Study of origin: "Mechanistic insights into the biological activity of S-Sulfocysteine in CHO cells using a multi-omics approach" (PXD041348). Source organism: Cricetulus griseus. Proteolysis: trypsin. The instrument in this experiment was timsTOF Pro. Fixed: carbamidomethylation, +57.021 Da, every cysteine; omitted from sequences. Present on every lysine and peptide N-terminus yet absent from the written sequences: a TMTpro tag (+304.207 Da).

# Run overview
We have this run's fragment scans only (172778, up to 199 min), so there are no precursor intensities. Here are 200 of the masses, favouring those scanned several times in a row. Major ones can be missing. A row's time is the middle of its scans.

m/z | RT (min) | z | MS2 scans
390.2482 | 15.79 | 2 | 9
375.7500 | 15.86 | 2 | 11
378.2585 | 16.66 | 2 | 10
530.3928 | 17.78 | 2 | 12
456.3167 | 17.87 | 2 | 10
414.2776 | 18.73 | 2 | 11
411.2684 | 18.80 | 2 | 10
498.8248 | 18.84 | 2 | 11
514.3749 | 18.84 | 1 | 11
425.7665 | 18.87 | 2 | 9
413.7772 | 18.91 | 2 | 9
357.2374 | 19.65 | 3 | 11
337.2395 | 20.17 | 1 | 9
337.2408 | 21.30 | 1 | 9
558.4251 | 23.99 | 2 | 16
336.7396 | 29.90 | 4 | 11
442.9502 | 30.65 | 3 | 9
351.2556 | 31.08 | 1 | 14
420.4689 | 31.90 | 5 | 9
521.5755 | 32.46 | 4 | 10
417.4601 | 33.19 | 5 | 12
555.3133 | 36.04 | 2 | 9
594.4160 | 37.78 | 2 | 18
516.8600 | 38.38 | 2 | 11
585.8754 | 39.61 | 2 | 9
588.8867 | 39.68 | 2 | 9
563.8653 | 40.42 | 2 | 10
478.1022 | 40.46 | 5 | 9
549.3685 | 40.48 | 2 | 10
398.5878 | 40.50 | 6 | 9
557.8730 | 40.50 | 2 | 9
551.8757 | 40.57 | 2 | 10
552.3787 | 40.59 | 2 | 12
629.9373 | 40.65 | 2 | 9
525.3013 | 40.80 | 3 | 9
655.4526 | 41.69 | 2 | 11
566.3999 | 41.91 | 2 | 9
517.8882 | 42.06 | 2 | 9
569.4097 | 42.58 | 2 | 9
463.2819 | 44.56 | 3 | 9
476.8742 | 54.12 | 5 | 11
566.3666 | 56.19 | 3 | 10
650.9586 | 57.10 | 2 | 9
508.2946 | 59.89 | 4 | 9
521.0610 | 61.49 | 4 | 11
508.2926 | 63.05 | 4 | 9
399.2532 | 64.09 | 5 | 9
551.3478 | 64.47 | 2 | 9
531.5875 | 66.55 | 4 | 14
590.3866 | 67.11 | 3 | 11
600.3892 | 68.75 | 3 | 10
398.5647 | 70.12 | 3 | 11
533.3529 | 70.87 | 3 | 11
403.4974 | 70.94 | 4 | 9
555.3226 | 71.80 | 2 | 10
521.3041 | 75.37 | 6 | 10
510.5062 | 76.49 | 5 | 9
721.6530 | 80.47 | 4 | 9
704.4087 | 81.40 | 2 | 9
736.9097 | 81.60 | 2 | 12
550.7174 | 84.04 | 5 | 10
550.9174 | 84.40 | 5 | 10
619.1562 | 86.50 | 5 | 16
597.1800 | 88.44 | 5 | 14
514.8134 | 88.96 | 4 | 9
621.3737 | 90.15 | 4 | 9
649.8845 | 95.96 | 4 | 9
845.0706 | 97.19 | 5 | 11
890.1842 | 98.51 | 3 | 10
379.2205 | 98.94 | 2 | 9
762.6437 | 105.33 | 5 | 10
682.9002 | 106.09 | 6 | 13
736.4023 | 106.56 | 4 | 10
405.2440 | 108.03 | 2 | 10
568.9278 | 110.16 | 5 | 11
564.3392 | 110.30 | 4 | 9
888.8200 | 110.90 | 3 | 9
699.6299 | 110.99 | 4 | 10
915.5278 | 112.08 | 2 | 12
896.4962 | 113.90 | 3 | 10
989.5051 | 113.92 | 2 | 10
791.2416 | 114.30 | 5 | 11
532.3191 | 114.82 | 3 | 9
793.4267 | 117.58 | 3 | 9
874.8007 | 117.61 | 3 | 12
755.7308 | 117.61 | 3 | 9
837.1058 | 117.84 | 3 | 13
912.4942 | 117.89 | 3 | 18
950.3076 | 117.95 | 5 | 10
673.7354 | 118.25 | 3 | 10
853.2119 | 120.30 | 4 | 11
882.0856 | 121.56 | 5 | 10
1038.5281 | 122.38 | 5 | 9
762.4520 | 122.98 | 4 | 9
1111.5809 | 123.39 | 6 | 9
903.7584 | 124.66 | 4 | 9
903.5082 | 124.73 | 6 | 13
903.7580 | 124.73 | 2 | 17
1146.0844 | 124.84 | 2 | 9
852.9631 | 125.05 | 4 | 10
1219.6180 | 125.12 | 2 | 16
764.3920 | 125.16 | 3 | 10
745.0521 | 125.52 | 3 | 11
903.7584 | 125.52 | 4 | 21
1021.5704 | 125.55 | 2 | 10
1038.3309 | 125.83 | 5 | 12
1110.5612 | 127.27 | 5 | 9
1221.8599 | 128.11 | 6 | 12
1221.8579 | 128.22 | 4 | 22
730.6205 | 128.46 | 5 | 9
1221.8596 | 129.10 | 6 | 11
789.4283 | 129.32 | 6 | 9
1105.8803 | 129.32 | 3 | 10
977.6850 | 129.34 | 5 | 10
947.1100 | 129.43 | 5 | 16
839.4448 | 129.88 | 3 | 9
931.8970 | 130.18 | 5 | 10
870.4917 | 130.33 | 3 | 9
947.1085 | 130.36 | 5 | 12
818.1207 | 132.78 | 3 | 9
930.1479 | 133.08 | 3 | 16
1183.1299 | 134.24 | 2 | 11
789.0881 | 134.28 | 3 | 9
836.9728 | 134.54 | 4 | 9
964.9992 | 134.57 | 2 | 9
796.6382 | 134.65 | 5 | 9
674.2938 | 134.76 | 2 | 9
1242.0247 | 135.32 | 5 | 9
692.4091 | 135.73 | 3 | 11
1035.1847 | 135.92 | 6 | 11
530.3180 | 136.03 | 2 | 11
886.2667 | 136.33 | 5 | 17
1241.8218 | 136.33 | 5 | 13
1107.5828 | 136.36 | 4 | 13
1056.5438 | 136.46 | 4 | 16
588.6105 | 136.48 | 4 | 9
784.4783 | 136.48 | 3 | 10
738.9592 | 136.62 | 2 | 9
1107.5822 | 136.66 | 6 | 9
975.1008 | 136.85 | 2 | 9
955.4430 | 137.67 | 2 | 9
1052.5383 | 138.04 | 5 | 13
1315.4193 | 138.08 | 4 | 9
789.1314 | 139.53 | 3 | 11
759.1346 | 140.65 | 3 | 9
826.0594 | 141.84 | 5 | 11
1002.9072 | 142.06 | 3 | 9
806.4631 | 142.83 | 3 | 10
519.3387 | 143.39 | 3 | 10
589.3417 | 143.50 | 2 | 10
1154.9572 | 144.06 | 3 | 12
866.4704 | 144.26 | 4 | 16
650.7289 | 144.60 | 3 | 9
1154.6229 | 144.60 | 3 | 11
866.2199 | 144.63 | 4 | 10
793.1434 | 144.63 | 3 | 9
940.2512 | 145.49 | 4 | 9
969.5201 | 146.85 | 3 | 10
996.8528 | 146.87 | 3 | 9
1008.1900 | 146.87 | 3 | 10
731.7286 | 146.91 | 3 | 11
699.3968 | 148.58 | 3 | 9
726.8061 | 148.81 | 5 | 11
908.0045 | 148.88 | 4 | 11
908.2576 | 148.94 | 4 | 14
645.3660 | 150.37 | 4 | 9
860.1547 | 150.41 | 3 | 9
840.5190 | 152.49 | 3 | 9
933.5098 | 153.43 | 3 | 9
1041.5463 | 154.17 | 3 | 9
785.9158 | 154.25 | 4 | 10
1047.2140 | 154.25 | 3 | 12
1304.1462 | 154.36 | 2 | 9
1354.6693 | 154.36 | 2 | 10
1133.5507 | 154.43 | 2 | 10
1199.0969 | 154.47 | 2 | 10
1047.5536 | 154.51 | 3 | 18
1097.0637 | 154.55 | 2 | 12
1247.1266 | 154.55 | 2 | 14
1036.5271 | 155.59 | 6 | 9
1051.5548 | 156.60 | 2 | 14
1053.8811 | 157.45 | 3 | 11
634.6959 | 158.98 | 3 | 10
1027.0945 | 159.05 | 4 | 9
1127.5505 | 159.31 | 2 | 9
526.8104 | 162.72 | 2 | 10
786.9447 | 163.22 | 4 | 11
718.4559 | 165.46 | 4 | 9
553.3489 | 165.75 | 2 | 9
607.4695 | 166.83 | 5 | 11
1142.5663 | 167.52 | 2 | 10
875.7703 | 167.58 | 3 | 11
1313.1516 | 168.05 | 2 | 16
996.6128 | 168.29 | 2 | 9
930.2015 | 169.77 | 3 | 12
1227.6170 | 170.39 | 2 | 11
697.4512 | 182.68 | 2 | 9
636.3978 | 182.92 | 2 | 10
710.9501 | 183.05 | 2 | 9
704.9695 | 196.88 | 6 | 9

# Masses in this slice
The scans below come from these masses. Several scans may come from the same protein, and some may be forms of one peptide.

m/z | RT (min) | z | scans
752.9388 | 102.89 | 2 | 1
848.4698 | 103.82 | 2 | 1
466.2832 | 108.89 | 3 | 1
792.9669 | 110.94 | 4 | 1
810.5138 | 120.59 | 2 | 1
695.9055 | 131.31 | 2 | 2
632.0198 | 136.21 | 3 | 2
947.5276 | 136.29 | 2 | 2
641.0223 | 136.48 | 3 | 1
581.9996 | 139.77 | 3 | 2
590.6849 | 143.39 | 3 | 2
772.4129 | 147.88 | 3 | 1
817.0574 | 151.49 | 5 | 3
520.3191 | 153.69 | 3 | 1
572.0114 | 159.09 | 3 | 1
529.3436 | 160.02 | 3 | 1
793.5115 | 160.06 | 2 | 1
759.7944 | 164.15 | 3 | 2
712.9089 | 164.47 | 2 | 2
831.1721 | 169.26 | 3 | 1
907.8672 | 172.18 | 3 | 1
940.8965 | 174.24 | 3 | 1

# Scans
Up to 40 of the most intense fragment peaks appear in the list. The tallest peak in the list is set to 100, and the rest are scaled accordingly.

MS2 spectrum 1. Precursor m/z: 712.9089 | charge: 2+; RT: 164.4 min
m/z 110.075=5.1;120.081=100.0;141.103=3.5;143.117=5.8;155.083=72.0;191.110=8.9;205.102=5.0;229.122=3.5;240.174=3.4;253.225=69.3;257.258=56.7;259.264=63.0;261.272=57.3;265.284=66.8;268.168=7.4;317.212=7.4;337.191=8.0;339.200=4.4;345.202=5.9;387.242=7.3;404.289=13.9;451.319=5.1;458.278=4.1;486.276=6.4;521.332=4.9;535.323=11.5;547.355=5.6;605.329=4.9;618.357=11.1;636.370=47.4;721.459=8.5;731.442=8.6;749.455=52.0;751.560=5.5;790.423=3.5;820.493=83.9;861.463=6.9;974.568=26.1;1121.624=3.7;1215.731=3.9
Call: VMTIAPGLFAT [99%]
Source protein: 3-hydroxyacyl-CoA dehydrogenase type-2 (Hsd17b10, G3H7U0)
Peak annotations: 120.08 is immonium F, 155.08 is int(PG), 268.17 is int(PGL), 339.20 is int(IAPG), 535.32 is b2, 605.33 is y6, 618.36 is b3-18, 636.37 is b3, 721.46 is a4, 731.44 is b4-18, 749.46 is b4, 820.49 is b5, 974.57 is b7

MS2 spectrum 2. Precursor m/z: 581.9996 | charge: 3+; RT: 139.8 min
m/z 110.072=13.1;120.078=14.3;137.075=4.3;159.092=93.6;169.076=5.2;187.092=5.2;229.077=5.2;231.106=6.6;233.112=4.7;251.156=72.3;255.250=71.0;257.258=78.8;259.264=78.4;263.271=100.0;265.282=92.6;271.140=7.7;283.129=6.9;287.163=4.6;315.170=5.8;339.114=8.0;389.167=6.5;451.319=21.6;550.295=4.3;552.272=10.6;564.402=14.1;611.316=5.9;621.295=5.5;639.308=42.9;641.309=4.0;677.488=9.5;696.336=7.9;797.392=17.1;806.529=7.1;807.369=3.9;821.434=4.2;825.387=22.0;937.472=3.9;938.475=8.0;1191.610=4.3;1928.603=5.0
Call: CSSWIELIK [99%]
Source protein: C2 domain-containing protein 5 (C2cd5, A0A8C2QMG1)
Peak annotations: 159.09 is immonium W, 451.32 is y1, 552.27 is b2, 564.40 is y2, 611.32 is a3, 621.30 is b3-18, 639.31 is b3, 677.49 is y3, 797.39 is a4, 806.53 is y4, 807.37 is b4-18, 825.39 is b4, 938.48 is b5

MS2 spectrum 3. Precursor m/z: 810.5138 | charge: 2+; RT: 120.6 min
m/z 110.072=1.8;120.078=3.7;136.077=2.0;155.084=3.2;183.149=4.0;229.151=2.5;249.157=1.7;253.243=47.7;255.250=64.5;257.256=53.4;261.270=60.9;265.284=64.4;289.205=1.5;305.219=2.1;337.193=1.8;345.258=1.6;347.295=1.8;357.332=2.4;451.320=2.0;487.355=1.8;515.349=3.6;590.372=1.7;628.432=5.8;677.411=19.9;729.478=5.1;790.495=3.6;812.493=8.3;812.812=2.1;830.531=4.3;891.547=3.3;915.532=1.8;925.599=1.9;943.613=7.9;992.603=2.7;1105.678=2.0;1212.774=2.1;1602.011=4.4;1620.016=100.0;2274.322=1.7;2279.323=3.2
Call: PLLTTLPEK [90%]
Source protein: 3-hydroxyacyl-CoA dehydrogenase type-2 (Hsd17b10, G3H7U0)
Peak annotations: 451.32 is y1, 487.36 is a2, 515.35 is b2, 628.43 is b3, 677.41 is y3, 729.48 is b4, 790.50 is y4, 830.53 is b5, 891.55 is y5, 925.60 is b6-18, 943.61 is b6, 992.60 is y6, 1105.68 is y7, 1620.02 is prec

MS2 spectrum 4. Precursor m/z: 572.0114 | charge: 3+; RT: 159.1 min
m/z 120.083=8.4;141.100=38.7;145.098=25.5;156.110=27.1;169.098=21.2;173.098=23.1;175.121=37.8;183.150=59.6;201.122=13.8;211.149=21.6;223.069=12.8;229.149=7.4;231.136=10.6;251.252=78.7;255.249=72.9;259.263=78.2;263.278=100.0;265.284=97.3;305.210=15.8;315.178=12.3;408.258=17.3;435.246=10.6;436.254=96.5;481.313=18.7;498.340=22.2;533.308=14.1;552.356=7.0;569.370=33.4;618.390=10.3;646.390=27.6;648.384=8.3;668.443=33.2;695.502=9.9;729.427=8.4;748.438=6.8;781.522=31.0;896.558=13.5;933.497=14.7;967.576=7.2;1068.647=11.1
Call: MPITADLVAPILR [99%]
Source protein: Dual E2 ubiquitin-conjugating enzyme/E3 ubiquitin-protein ligase BIRC6 (Birc6, A0A9J7GBH6)
Peak annotations: 175.12 is y1, 408.26 is a1, 436.25 is b1, 481.31 is y4-17, 498.34 is y4, 533.31 is b2, 552.36 is y5-17, 569.37 is y5, 618.39 is a3, 646.39 is b3, 668.44 is y6, 729.43 is b4-18, 781.52 is y7, 896.56 is y8, 933.50 is b6, 967.58 is y9, 1068.65 is y10

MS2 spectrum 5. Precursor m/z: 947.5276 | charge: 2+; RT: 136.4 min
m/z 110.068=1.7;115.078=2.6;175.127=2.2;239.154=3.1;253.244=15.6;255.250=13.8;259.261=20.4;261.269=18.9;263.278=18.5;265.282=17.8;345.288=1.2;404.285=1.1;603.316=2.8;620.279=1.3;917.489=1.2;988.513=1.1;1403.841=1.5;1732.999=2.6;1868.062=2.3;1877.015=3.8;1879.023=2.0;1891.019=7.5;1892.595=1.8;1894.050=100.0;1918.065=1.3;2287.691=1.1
Call: VQNFLASQVPFPSR [90%]
Source protein: 3-hydroxyacyl-CoA dehydrogenase type-2 (Hsd17b10, G3H7U0)
Peak annotations: 404.29 is b1, 603.32 is y5, 917.49 is y8, 988.51 is y9, 1894.05 is prec

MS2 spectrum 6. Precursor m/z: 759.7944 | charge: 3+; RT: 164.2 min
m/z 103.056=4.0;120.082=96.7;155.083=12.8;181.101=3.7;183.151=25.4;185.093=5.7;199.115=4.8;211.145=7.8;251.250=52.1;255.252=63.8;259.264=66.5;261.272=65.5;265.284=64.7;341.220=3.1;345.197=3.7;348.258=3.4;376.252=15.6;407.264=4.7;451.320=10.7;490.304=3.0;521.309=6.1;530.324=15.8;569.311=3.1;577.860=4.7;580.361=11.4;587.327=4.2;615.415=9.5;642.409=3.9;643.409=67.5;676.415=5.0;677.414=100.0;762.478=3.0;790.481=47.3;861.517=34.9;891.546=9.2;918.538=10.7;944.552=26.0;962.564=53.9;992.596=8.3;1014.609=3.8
Compared with scan 3, the neutral mass is about 657.35 Da heavier. Shared peaks include that scan's y1, y3, y5 and y6.
Call: APGLFATPLLTTLPEK [99%]
Source protein: 3-hydroxyacyl-CoA dehydrogenase type-2 (Hsd17b10, G3H7U0)
Peak annotations: 120.08 is immonium F, 155.08 is int(PG), 183.15 is int(PL-28), 211.15 is int(PL), 348.26 is a1, 376.25 is b1, 451.32 is y1, 530.32 is b3, 580.36 is y2, 615.42 is a4, 643.41 is b4, 677.41 is y3, 762.48 is a5, 790.48 is b5, 861.52 is b6, 891.55 is y5, 944.55 is b7-18, 962.56 is b7, 992.60 is y6

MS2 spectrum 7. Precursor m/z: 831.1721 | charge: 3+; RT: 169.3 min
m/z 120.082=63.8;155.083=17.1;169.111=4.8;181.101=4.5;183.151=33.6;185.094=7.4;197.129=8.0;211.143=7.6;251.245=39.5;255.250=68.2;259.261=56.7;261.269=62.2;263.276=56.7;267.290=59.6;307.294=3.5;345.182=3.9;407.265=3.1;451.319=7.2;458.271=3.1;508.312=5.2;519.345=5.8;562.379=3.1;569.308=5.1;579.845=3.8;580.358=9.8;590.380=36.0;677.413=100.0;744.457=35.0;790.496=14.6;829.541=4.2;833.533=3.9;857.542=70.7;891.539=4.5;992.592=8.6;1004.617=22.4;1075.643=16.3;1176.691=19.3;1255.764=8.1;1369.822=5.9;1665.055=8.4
Relative to scan 6, this peptide measures about 214.13 Da heavier. The peaks in common include that scan's y1, y2, y3, y5 and y6. Shifted by that mass: that scan's b1 to 590.38 (b3 here), b3 to 744.46 (b5 here), b4 to 857.54 (b6 here), b6 to 1075.64 (b8 here), b7 to 1176.69 (b9 here).
Call: TIAPGLFATPLLTTLPEK [99%]
Source protein: 3-hydroxyacyl-CoA dehydrogenase type-2 (Hsd17b10, G3H7U0)
Peak annotations: 120.08 is immonium F, 211.14 is int(PL), 451.32 is y1, 519.35 is b2, 580.36 is y2, 590.38 is b3, 677.41 is y3, 744.46 is b5, 790.50 is y4, 829.54 is a6, 857.54 is b6, 891.54 is y5, 992.59 is y6, 1075.64 is b8, 1176.69 is b9

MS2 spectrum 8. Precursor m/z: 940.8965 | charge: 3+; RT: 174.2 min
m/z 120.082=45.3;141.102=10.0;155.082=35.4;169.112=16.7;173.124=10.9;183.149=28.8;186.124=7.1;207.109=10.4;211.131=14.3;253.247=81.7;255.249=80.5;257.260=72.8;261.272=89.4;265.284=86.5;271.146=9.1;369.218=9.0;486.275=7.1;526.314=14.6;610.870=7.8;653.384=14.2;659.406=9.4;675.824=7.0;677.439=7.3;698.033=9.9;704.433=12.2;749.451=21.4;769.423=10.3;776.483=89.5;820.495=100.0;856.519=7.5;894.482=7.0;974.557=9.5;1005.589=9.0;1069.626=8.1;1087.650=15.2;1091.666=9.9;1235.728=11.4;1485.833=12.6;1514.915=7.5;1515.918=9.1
Relative to scan 1, this peptide measures about 1395.86 Da heavier. Recurring here: that scan's b4, b5 and b7.
Call: VMTIAPGLFATPLLTTLPEKV [90%]
Source protein: 3-hydroxyacyl-CoA dehydrogenase type-2 (Hsd17b10, G3H7U0)
Peak annotations: 120.08 is immonium F, 659.41 is int(PEK), 749.45 is b4, 776.48 is y4, 820.50 is b5, 974.56 is b7, 1069.63 is b8-18, 1087.65 is b8, 1091.67 is y7, 1485.83 is b12-18, 1515.92 is y11

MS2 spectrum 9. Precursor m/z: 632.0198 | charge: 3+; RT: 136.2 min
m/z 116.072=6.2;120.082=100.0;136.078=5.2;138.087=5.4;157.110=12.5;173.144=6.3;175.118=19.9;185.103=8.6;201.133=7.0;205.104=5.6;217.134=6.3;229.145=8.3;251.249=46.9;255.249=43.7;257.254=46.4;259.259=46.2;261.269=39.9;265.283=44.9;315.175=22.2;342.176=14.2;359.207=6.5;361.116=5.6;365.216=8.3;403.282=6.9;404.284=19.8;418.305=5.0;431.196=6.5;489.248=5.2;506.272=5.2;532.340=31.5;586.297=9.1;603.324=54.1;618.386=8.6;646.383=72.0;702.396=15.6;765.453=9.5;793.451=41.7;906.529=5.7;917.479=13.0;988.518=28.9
The same neutral mass as scan 5, in a different charge state and at about the same time. Recurring here: scan 5's b1, y5, y8 and y9.
Call: VQNFLASQVPFPSR [99%]
Source protein: 3-hydroxyacyl-CoA dehydrogenase type-2 (Hsd17b10, G3H7U0)
Peak annotations: 120.08 is immonium F, 175.12 is y1, 342.18 is y3-17, 359.21 is y3, 404.28 is b1, 489.25 is y4-17, 506.27 is y4, 532.34 is b2, 586.30 is y5-17, 603.32 is y5, 618.39 is a3, 646.38 is b3, 702.40 is y6, 765.45 is a4, 793.45 is b4, 906.53 is b5, 917.48 is y8, 988.52 is y9

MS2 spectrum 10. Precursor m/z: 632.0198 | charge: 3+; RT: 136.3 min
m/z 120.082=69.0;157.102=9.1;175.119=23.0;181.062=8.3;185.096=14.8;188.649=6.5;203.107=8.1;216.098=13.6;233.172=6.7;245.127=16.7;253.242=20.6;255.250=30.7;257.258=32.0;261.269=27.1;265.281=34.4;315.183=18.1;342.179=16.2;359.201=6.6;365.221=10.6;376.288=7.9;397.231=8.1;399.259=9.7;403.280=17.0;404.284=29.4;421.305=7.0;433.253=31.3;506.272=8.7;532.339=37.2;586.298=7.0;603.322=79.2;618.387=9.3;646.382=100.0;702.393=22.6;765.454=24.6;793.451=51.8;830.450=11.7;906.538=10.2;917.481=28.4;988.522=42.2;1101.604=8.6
Same precursor as scan 9 and at about the same time. The peaks in common include that scan's b5, y1, y3, y4, y5, y6, y8 and y9.
Call: VQNFLASQVPFPSR [99%]
Source protein: 3-hydroxyacyl-CoA dehydrogenase type-2 (Hsd17b10, G3H7U0)
Peak annotations: 120.08 is immonium F, 175.12 is y1, 216.10 is int(SQ), 245.13 is y2-17, 342.18 is y3-17, 359.20 is y3, 376.29 is a1, 404.28 is b1, 506.27 is y4, 532.34 is b2, 586.30 is y5-17, 603.32 is y5, 618.39 is a3, 646.38 is b3, 702.39 is y6, 765.45 is a4, 793.45 is b4, 830.45 is y7, 906.54 is b5, 917.48 is y8, 988.52 is y9, 1101.60 is y10

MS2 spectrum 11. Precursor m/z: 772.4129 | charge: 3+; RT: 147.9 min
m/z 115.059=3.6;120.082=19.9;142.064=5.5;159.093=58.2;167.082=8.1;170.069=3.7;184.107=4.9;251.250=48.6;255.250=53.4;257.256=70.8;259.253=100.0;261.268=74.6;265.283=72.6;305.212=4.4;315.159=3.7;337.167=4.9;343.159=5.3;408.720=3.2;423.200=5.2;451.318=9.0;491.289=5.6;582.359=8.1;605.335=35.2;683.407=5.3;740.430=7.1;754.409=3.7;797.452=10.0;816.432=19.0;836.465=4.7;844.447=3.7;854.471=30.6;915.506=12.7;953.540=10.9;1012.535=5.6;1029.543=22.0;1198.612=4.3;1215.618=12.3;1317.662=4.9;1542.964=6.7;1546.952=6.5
Call: WNPNVNWFVGGGTMK [99%]
Source protein: MAM domain-containing protein 2 (Mamdc2, A0A9J7JCN3)
Peak annotations: 120.08 is immonium F, 159.09 is immonium W, 305.21 is cleaved tag, 451.32 is y1, 491.29 is b1, 582.36 is y2, 605.34 is b2, 683.41 is y3, 740.43 is y4, 797.45 is y5, 816.43 is b4, 836.47 is y6-18, 854.47 is y6, 915.51 is b5, 953.54 is y7, 1029.54 is b6, 1215.62 is b7

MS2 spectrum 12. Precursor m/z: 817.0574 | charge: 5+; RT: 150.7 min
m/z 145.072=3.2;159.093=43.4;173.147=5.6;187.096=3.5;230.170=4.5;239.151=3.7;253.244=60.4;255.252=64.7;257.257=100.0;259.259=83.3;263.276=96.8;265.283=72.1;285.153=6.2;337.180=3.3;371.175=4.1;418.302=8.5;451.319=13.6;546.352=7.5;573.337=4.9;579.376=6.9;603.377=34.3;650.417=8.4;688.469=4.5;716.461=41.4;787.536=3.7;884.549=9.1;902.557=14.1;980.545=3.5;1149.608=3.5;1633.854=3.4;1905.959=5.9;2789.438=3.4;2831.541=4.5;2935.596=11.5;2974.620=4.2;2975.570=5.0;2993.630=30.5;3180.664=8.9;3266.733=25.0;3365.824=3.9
Call: IQVTVGENMLMGLASATGVYLAALPMPGGIQIAGK as its M+1 isotope [55%]
Source protein: C2 domain-containing protein 5 (C2cd5, A0A8C2QMG1), if the peptide is right
Peak annotations: 418.30 is b1, 451.32 is y1, 546.35 is b2, 579.38 is y3, 884.55 is b6-18, 902.56 is b6, 2935.60 is y27

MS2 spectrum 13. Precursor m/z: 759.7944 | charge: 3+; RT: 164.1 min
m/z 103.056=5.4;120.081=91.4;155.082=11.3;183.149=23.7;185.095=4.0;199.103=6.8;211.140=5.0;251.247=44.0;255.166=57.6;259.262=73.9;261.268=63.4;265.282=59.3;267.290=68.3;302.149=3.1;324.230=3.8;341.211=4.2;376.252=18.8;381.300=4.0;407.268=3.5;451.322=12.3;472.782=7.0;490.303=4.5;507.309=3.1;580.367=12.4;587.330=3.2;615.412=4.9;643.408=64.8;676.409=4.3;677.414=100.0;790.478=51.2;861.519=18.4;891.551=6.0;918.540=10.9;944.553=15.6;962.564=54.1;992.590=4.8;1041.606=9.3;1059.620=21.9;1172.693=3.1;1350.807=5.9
The same precursor as scan 6 and at about the same time. Shared peaks include that scan's b5, b6, b7, y1, y2, y3, y5 and y6.
Call: APGLFATPLLTTLPEK [99%]
Source protein: 3-hydroxyacyl-CoA dehydrogenase type-2 (Hsd17b10, G3H7U0)
Peak annotations: 120.08 is immonium F, 155.08 is int(PG), 324.23 is int(PLL), 376.25 is b1, 451.32 is y1, 580.37 is y2, 615.41 is a4, 643.41 is b4, 677.41 is y3, 790.48 is b5, 861.52 is b6, 891.55 is y5, 944.55 is b7-18, 962.56 is b7, 992.59 is y6, 1041.61 is b8-18, 1059.62 is b8, 1172.69 is b9

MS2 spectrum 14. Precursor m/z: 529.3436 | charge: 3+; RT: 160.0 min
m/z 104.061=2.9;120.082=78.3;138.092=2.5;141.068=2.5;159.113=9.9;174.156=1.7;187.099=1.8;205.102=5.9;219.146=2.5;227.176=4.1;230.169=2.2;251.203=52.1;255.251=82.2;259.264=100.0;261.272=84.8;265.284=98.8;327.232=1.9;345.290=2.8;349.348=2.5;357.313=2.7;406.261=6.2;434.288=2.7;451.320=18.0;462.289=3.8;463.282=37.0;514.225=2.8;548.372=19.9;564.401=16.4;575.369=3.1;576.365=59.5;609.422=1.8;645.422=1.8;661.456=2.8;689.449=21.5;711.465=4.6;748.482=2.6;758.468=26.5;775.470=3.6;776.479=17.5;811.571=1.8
Call: TGLLSVFLK [99%]
Source protein: MAM domain-containing protein 2 (Mamdc2, A0A9J7JCN3)
Peak annotations: 120.08 is immonium F, 406.26 is b1, 434.29 is y1-17, 451.32 is y1, 463.28 is b2, 548.37 is a3, 564.40 is y2, 576.37 is b3, 661.46 is a4, 689.45 is b4, 711.47 is y3, 748.48 is a5, 758.47 is b5-18, 776.48 is b5

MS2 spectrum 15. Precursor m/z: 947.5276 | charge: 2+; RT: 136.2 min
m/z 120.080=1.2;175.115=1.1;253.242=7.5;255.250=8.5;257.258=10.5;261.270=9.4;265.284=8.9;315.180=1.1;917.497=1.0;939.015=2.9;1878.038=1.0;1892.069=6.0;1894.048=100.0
Call: VQNFLASQVPFPSR [60%]
Source protein: 3-hydroxyacyl-CoA dehydrogenase type-2 (Hsd17b10, G3H7U0), if the peptide is right
Peak annotations: 120.08 is immonium F, 917.50 is y8, 939.02 is prec-17^2, 1894.05 is prec

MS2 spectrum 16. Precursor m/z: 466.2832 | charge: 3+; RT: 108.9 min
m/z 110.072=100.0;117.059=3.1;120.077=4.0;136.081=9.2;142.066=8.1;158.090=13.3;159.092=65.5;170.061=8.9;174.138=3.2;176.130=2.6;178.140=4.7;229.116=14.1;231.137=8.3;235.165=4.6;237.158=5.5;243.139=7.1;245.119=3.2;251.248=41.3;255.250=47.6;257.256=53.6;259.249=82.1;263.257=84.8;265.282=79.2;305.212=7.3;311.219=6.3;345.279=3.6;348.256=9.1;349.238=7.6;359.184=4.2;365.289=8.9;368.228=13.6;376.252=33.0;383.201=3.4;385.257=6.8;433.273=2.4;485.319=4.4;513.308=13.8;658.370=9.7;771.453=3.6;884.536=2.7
Call: AHLLSWPLR [99%]
Source protein: MAM domain-containing protein 2 (Mamdc2, A0A9J7JCN3)
Peak annotations: 110.07 is immonium H, 158.09 is y1-17, 159.09 is immonium W, 348.26 is a1, 368.23 is y3-17, 376.25 is b1, 385.26 is y3, 485.32 is a2, 513.31 is b2, 658.37 is y5, 771.45 is y6, 884.54 is y7

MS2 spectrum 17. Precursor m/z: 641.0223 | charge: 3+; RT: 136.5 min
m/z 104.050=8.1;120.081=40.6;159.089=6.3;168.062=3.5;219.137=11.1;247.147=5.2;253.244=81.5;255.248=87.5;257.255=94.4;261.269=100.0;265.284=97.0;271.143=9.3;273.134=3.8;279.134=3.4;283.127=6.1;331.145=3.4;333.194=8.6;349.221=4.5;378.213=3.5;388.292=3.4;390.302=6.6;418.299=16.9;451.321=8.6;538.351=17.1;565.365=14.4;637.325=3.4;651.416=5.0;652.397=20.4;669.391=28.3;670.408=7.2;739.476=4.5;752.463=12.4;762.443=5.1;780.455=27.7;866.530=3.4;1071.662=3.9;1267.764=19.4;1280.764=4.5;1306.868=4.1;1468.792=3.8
Call: IFSQMNNIMSK [99%]
Source protein: Dual E2 ubiquitin-conjugating enzyme/E3 ubiquitin-protein ligase BIRC6 (Birc6, A0A9J7GBH6)
Peak annotations: 120.08 is immonium F, 390.30 is a1, 418.30 is b1, 451.32 is y1, 538.35 is y2, 565.37 is b2, 652.40 is b3, 669.39 is y3, 752.46 is a4, 762.44 is b4-18, 780.46 is b4

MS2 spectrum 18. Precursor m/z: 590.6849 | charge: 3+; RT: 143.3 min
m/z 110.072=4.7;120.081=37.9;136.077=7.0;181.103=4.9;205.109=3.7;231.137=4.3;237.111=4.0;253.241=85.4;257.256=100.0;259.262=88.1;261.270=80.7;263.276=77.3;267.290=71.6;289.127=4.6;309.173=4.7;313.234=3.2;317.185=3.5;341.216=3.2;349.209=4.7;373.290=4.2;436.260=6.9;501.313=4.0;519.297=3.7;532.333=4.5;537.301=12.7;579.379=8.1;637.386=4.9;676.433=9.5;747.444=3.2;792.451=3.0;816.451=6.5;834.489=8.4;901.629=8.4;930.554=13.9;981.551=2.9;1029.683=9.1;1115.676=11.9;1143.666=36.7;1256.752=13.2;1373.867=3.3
Call: MTPLSFIPGAK [90%]
Source protein: C2 domain-containing protein 5 (C2cd5, A0A8C2QMG1)
Peak annotations: 120.08 is immonium F, 436.26 is b1, 519.30 is b2-18, 537.30 is b2, 579.38 is y3, 676.43 is y4, 747.44 is b4, 816.45 is b5-18, 981.55 is b6

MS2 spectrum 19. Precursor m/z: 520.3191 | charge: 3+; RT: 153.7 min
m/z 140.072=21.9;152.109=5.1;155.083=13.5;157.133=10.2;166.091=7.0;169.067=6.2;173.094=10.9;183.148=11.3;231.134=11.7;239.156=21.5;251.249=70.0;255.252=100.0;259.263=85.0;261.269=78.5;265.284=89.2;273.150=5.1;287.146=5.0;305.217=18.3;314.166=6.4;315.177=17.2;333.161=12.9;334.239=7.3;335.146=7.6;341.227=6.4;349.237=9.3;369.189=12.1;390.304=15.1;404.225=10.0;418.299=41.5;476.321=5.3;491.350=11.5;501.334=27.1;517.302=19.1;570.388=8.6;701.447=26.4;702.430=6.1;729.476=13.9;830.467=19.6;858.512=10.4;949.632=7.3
Call: LTPLEALLQTR [99%]
Source protein: Dual E2 ubiquitin-conjugating enzyme/E3 ubiquitin-protein ligase BIRC6 (Birc6, A0A9J7GBH6)
Peak annotations: 390.30 is a1, 404.23 is y3, 418.30 is b1, 491.35 is a2, 501.33 is b2-18, 517.30 is y4, 729.48 is b4, 830.47 is y7, 858.51 is b5

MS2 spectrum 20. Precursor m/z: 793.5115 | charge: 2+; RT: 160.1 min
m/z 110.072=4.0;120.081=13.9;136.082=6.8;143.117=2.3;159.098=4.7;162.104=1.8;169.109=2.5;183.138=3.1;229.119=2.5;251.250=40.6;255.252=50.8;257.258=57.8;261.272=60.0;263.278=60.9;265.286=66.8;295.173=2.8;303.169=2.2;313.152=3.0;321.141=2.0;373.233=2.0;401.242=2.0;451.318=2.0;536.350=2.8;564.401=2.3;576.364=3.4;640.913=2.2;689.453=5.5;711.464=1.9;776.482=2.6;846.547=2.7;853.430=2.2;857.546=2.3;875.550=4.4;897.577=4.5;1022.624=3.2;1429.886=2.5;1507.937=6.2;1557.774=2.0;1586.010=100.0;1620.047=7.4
Same neutral mass as scan 14, in a different charge state and at about the same time. The peaks in common include scan 14's b3, b4, b5, y1, y2 and y3.
Call: TGLLSVFLK [90%]
Source protein: MAM domain-containing protein 2 (Mamdc2, A0A9J7JCN3)
Peak annotations: 120.08 is immonium F, 451.32 is y1, 564.40 is y2, 576.36 is b3, 689.45 is b4, 711.46 is y3, 776.48 is b5, 857.55 is b6-18, 875.55 is b6, 897.58 is y5, 1022.62 is b7, 1586.01 is prec

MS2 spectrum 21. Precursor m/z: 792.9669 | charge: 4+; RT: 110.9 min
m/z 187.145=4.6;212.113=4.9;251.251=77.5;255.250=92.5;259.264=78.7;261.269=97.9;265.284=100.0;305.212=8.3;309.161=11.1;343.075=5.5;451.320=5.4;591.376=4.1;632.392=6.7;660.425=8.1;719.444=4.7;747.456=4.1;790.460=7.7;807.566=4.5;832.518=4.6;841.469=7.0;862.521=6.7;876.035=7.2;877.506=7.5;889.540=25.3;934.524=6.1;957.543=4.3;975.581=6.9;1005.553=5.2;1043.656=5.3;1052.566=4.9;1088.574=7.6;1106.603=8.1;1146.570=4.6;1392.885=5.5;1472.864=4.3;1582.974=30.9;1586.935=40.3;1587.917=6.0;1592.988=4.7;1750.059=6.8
Call: VIDGTSGATLQASALSAKPGGQVK [90%]
Source protein: Dual E2 ubiquitin-conjugating enzyme/E3 ubiquitin-protein ligase BIRC6 (Birc6, A0A9J7GBH6)
Peak annotations: 305.21 is cleaved tag, 451.32 is y1, 632.39 is b3, 790.46 is b5, 832.52 is y11^2, 876.04 is y12^2, 889.54 is y6, 934.52 is b7, 975.58 is y14^2, 1005.55 is b8, 1088.57 is b9-18, 1106.60 is b9, 1392.89 is y8, 1592.99 is y10

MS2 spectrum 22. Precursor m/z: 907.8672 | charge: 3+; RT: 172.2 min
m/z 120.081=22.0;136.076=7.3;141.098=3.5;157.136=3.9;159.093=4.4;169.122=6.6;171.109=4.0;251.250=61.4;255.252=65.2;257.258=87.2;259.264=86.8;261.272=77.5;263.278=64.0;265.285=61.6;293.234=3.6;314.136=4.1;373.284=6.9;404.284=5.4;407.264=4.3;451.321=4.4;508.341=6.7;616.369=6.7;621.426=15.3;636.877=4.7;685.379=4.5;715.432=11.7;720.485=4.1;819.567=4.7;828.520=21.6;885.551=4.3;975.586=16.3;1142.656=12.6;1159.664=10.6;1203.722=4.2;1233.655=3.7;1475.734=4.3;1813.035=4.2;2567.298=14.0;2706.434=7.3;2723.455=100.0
Call: VPDVLFTTIDLPTDAVVIGK [99%]
Source protein: C2 domain-containing protein 5 (C2cd5, A0A8C2QMG1)
Peak annotations: 120.08 is immonium F, 404.28 is b1, 451.32 is y1, 508.34 is y2, 616.37 is b3, 621.43 is y3, 715.43 is b4, 819.57 is y5, 828.52 is b5, 975.59 is b6, 1159.66 is y19^2, 1203.72 is y9

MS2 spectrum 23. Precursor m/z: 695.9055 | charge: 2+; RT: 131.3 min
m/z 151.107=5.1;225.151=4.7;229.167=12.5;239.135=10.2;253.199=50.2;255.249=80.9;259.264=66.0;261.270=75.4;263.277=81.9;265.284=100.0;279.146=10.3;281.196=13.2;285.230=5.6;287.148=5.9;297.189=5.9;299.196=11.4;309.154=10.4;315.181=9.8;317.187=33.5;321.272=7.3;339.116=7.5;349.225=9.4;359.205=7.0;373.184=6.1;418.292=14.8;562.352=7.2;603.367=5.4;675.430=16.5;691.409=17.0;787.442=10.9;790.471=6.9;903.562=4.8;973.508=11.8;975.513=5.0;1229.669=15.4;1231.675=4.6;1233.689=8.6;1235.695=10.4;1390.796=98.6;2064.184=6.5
Call: IWSVLESPR [90%]
Source protein: MAM domain-containing protein 2 (Mamdc2, A0A9J7JCN3)
Peak annotations: 359.21 is y3, 418.29 is b1, 691.41 is b3, 787.44 is y7, 790.47 is b4, 903.56 is b5, 973.51 is y8, 1390.80 is prec

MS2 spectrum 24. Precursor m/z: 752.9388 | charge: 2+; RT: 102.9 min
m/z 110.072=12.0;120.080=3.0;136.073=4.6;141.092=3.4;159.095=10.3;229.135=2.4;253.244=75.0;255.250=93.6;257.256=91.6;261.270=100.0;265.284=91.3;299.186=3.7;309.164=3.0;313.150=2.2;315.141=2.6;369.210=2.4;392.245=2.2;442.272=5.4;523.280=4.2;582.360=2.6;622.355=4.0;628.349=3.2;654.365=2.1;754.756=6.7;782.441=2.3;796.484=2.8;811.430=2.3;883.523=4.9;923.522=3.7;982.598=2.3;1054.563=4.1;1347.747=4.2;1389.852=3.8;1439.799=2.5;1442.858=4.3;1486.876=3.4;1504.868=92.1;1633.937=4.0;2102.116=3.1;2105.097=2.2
Call: SMVSTIMK [90%]
Source protein: Dual E2 ubiquitin-conjugating enzyme/E3 ubiquitin-protein ligase BIRC6 (Birc6, A0A9J7GBH6)
Peak annotations: 392.25 is b1, 442.27 is y5^2, 523.28 is b2, 582.36 is y2, 622.36 is b3, 796.48 is y4, 883.52 is y5, 923.52 is b6, 982.60 is y6, 1054.56 is b7, 1504.87 is prec

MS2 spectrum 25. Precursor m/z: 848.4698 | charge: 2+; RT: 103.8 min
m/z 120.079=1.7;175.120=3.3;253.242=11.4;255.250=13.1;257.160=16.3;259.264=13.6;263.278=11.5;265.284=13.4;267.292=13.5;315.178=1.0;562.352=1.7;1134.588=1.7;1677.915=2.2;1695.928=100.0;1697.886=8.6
Call: GSLPTSGNISGFVR [60%]
Source protein: Dual E2 ubiquitin-conjugating enzyme/E3 ubiquitin-protein ligase BIRC6 (Birc6, A0A9J7GBH6), if the peptide is right
Peak annotations: 120.08 is immonium F, 175.12 is y1, 257.16 is y2-17, 562.35 is b3, 1134.59 is y11, 1695.93 is prec

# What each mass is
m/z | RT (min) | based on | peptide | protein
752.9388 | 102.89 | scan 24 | SMVSTIMK | Birc6
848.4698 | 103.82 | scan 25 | GSLPTSGNISGFVR (uncertain) | Birc6, if the peptide is right
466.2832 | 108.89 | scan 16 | AHLLSWPLR | Mamdc2
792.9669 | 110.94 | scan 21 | VIDGTSGATLQASALSAKPGGQVK | Birc6
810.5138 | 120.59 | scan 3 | PLLTTLPEK | Hsd17b10
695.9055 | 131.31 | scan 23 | IWSVLESPR | Mamdc2
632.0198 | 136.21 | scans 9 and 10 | VQNFLASQVPFPSR | Hsd17b10
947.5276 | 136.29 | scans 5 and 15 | VQNFLASQVPFPSR | Hsd17b10
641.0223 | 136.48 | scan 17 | IFSQMNNIMSK | Birc6
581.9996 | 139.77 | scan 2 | CSSWIELIK | C2cd5
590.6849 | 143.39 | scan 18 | MTPLSFIPGAK | C2cd5
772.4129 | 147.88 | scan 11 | WNPNVNWFVGGGTMK | Mamdc2
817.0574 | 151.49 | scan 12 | IQVTVGENMLMGLASATGVYLAALPMPGGIQIAGK as its M+1 isotope (uncertain) | C2cd5, if the peptide is right
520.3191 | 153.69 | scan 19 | LTPLEALLQTR | Birc6
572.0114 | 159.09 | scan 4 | MPITADLVAPILR | Birc6
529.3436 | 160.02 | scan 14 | TGLLSVFLK | Mamdc2
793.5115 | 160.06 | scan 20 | TGLLSVFLK | Mamdc2
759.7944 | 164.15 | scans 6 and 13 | APGLFATPLLTTLPEK | Hsd17b10
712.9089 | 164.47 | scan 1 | VMTIAPGLFAT | Hsd17b10
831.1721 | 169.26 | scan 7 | TIAPGLFATPLLTTLPEK | Hsd17b10
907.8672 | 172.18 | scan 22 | VPDVLFTTIDLPTDAVVIGK | C2cd5
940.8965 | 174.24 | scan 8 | VMTIAPGLFATPLLTTLPEKV | Hsd17b10

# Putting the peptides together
- Scans 1, 3, 5, 6, 7, 8, 9, 10 and 13: 6 peptides of 3-hydroxyacyl-CoA dehydrogenase type-2 (Hsd17b10, G3H7U0). These scans cover residues 193-226 of its 261 residues. Scan 15 may belong here too.
- Scans 2, 18 and 22: 3 peptides of C2 domain-containing protein 5 (C2cd5, A0A8C2QMG1). These scans cover residues 493-512, 876-884 and 930-940 of its 1052 residues. Scan 12 may belong here too.
- Scans 4, 17, 19, 21 and 24: 5 peptides of Dual E2 ubiquitin-conjugating enzyme/E3 ubiquitin-protein ligase BIRC6 (Birc6, A0A9J7GBH6). These scans cover residues 104-127, 656-666, 1496-1506, 3138-3145 and 3690-3702 of its 4879 residues. Scan 25 may belong here too.
- Scans 11, 14, 16, 20 and 23: 4 peptides of MAM domain-containing protein 2 (Mamdc2, A0A9J7JCN3). These scans cover residues 184-198, 443-451, 567-575 and 594-602 of its 686 residues.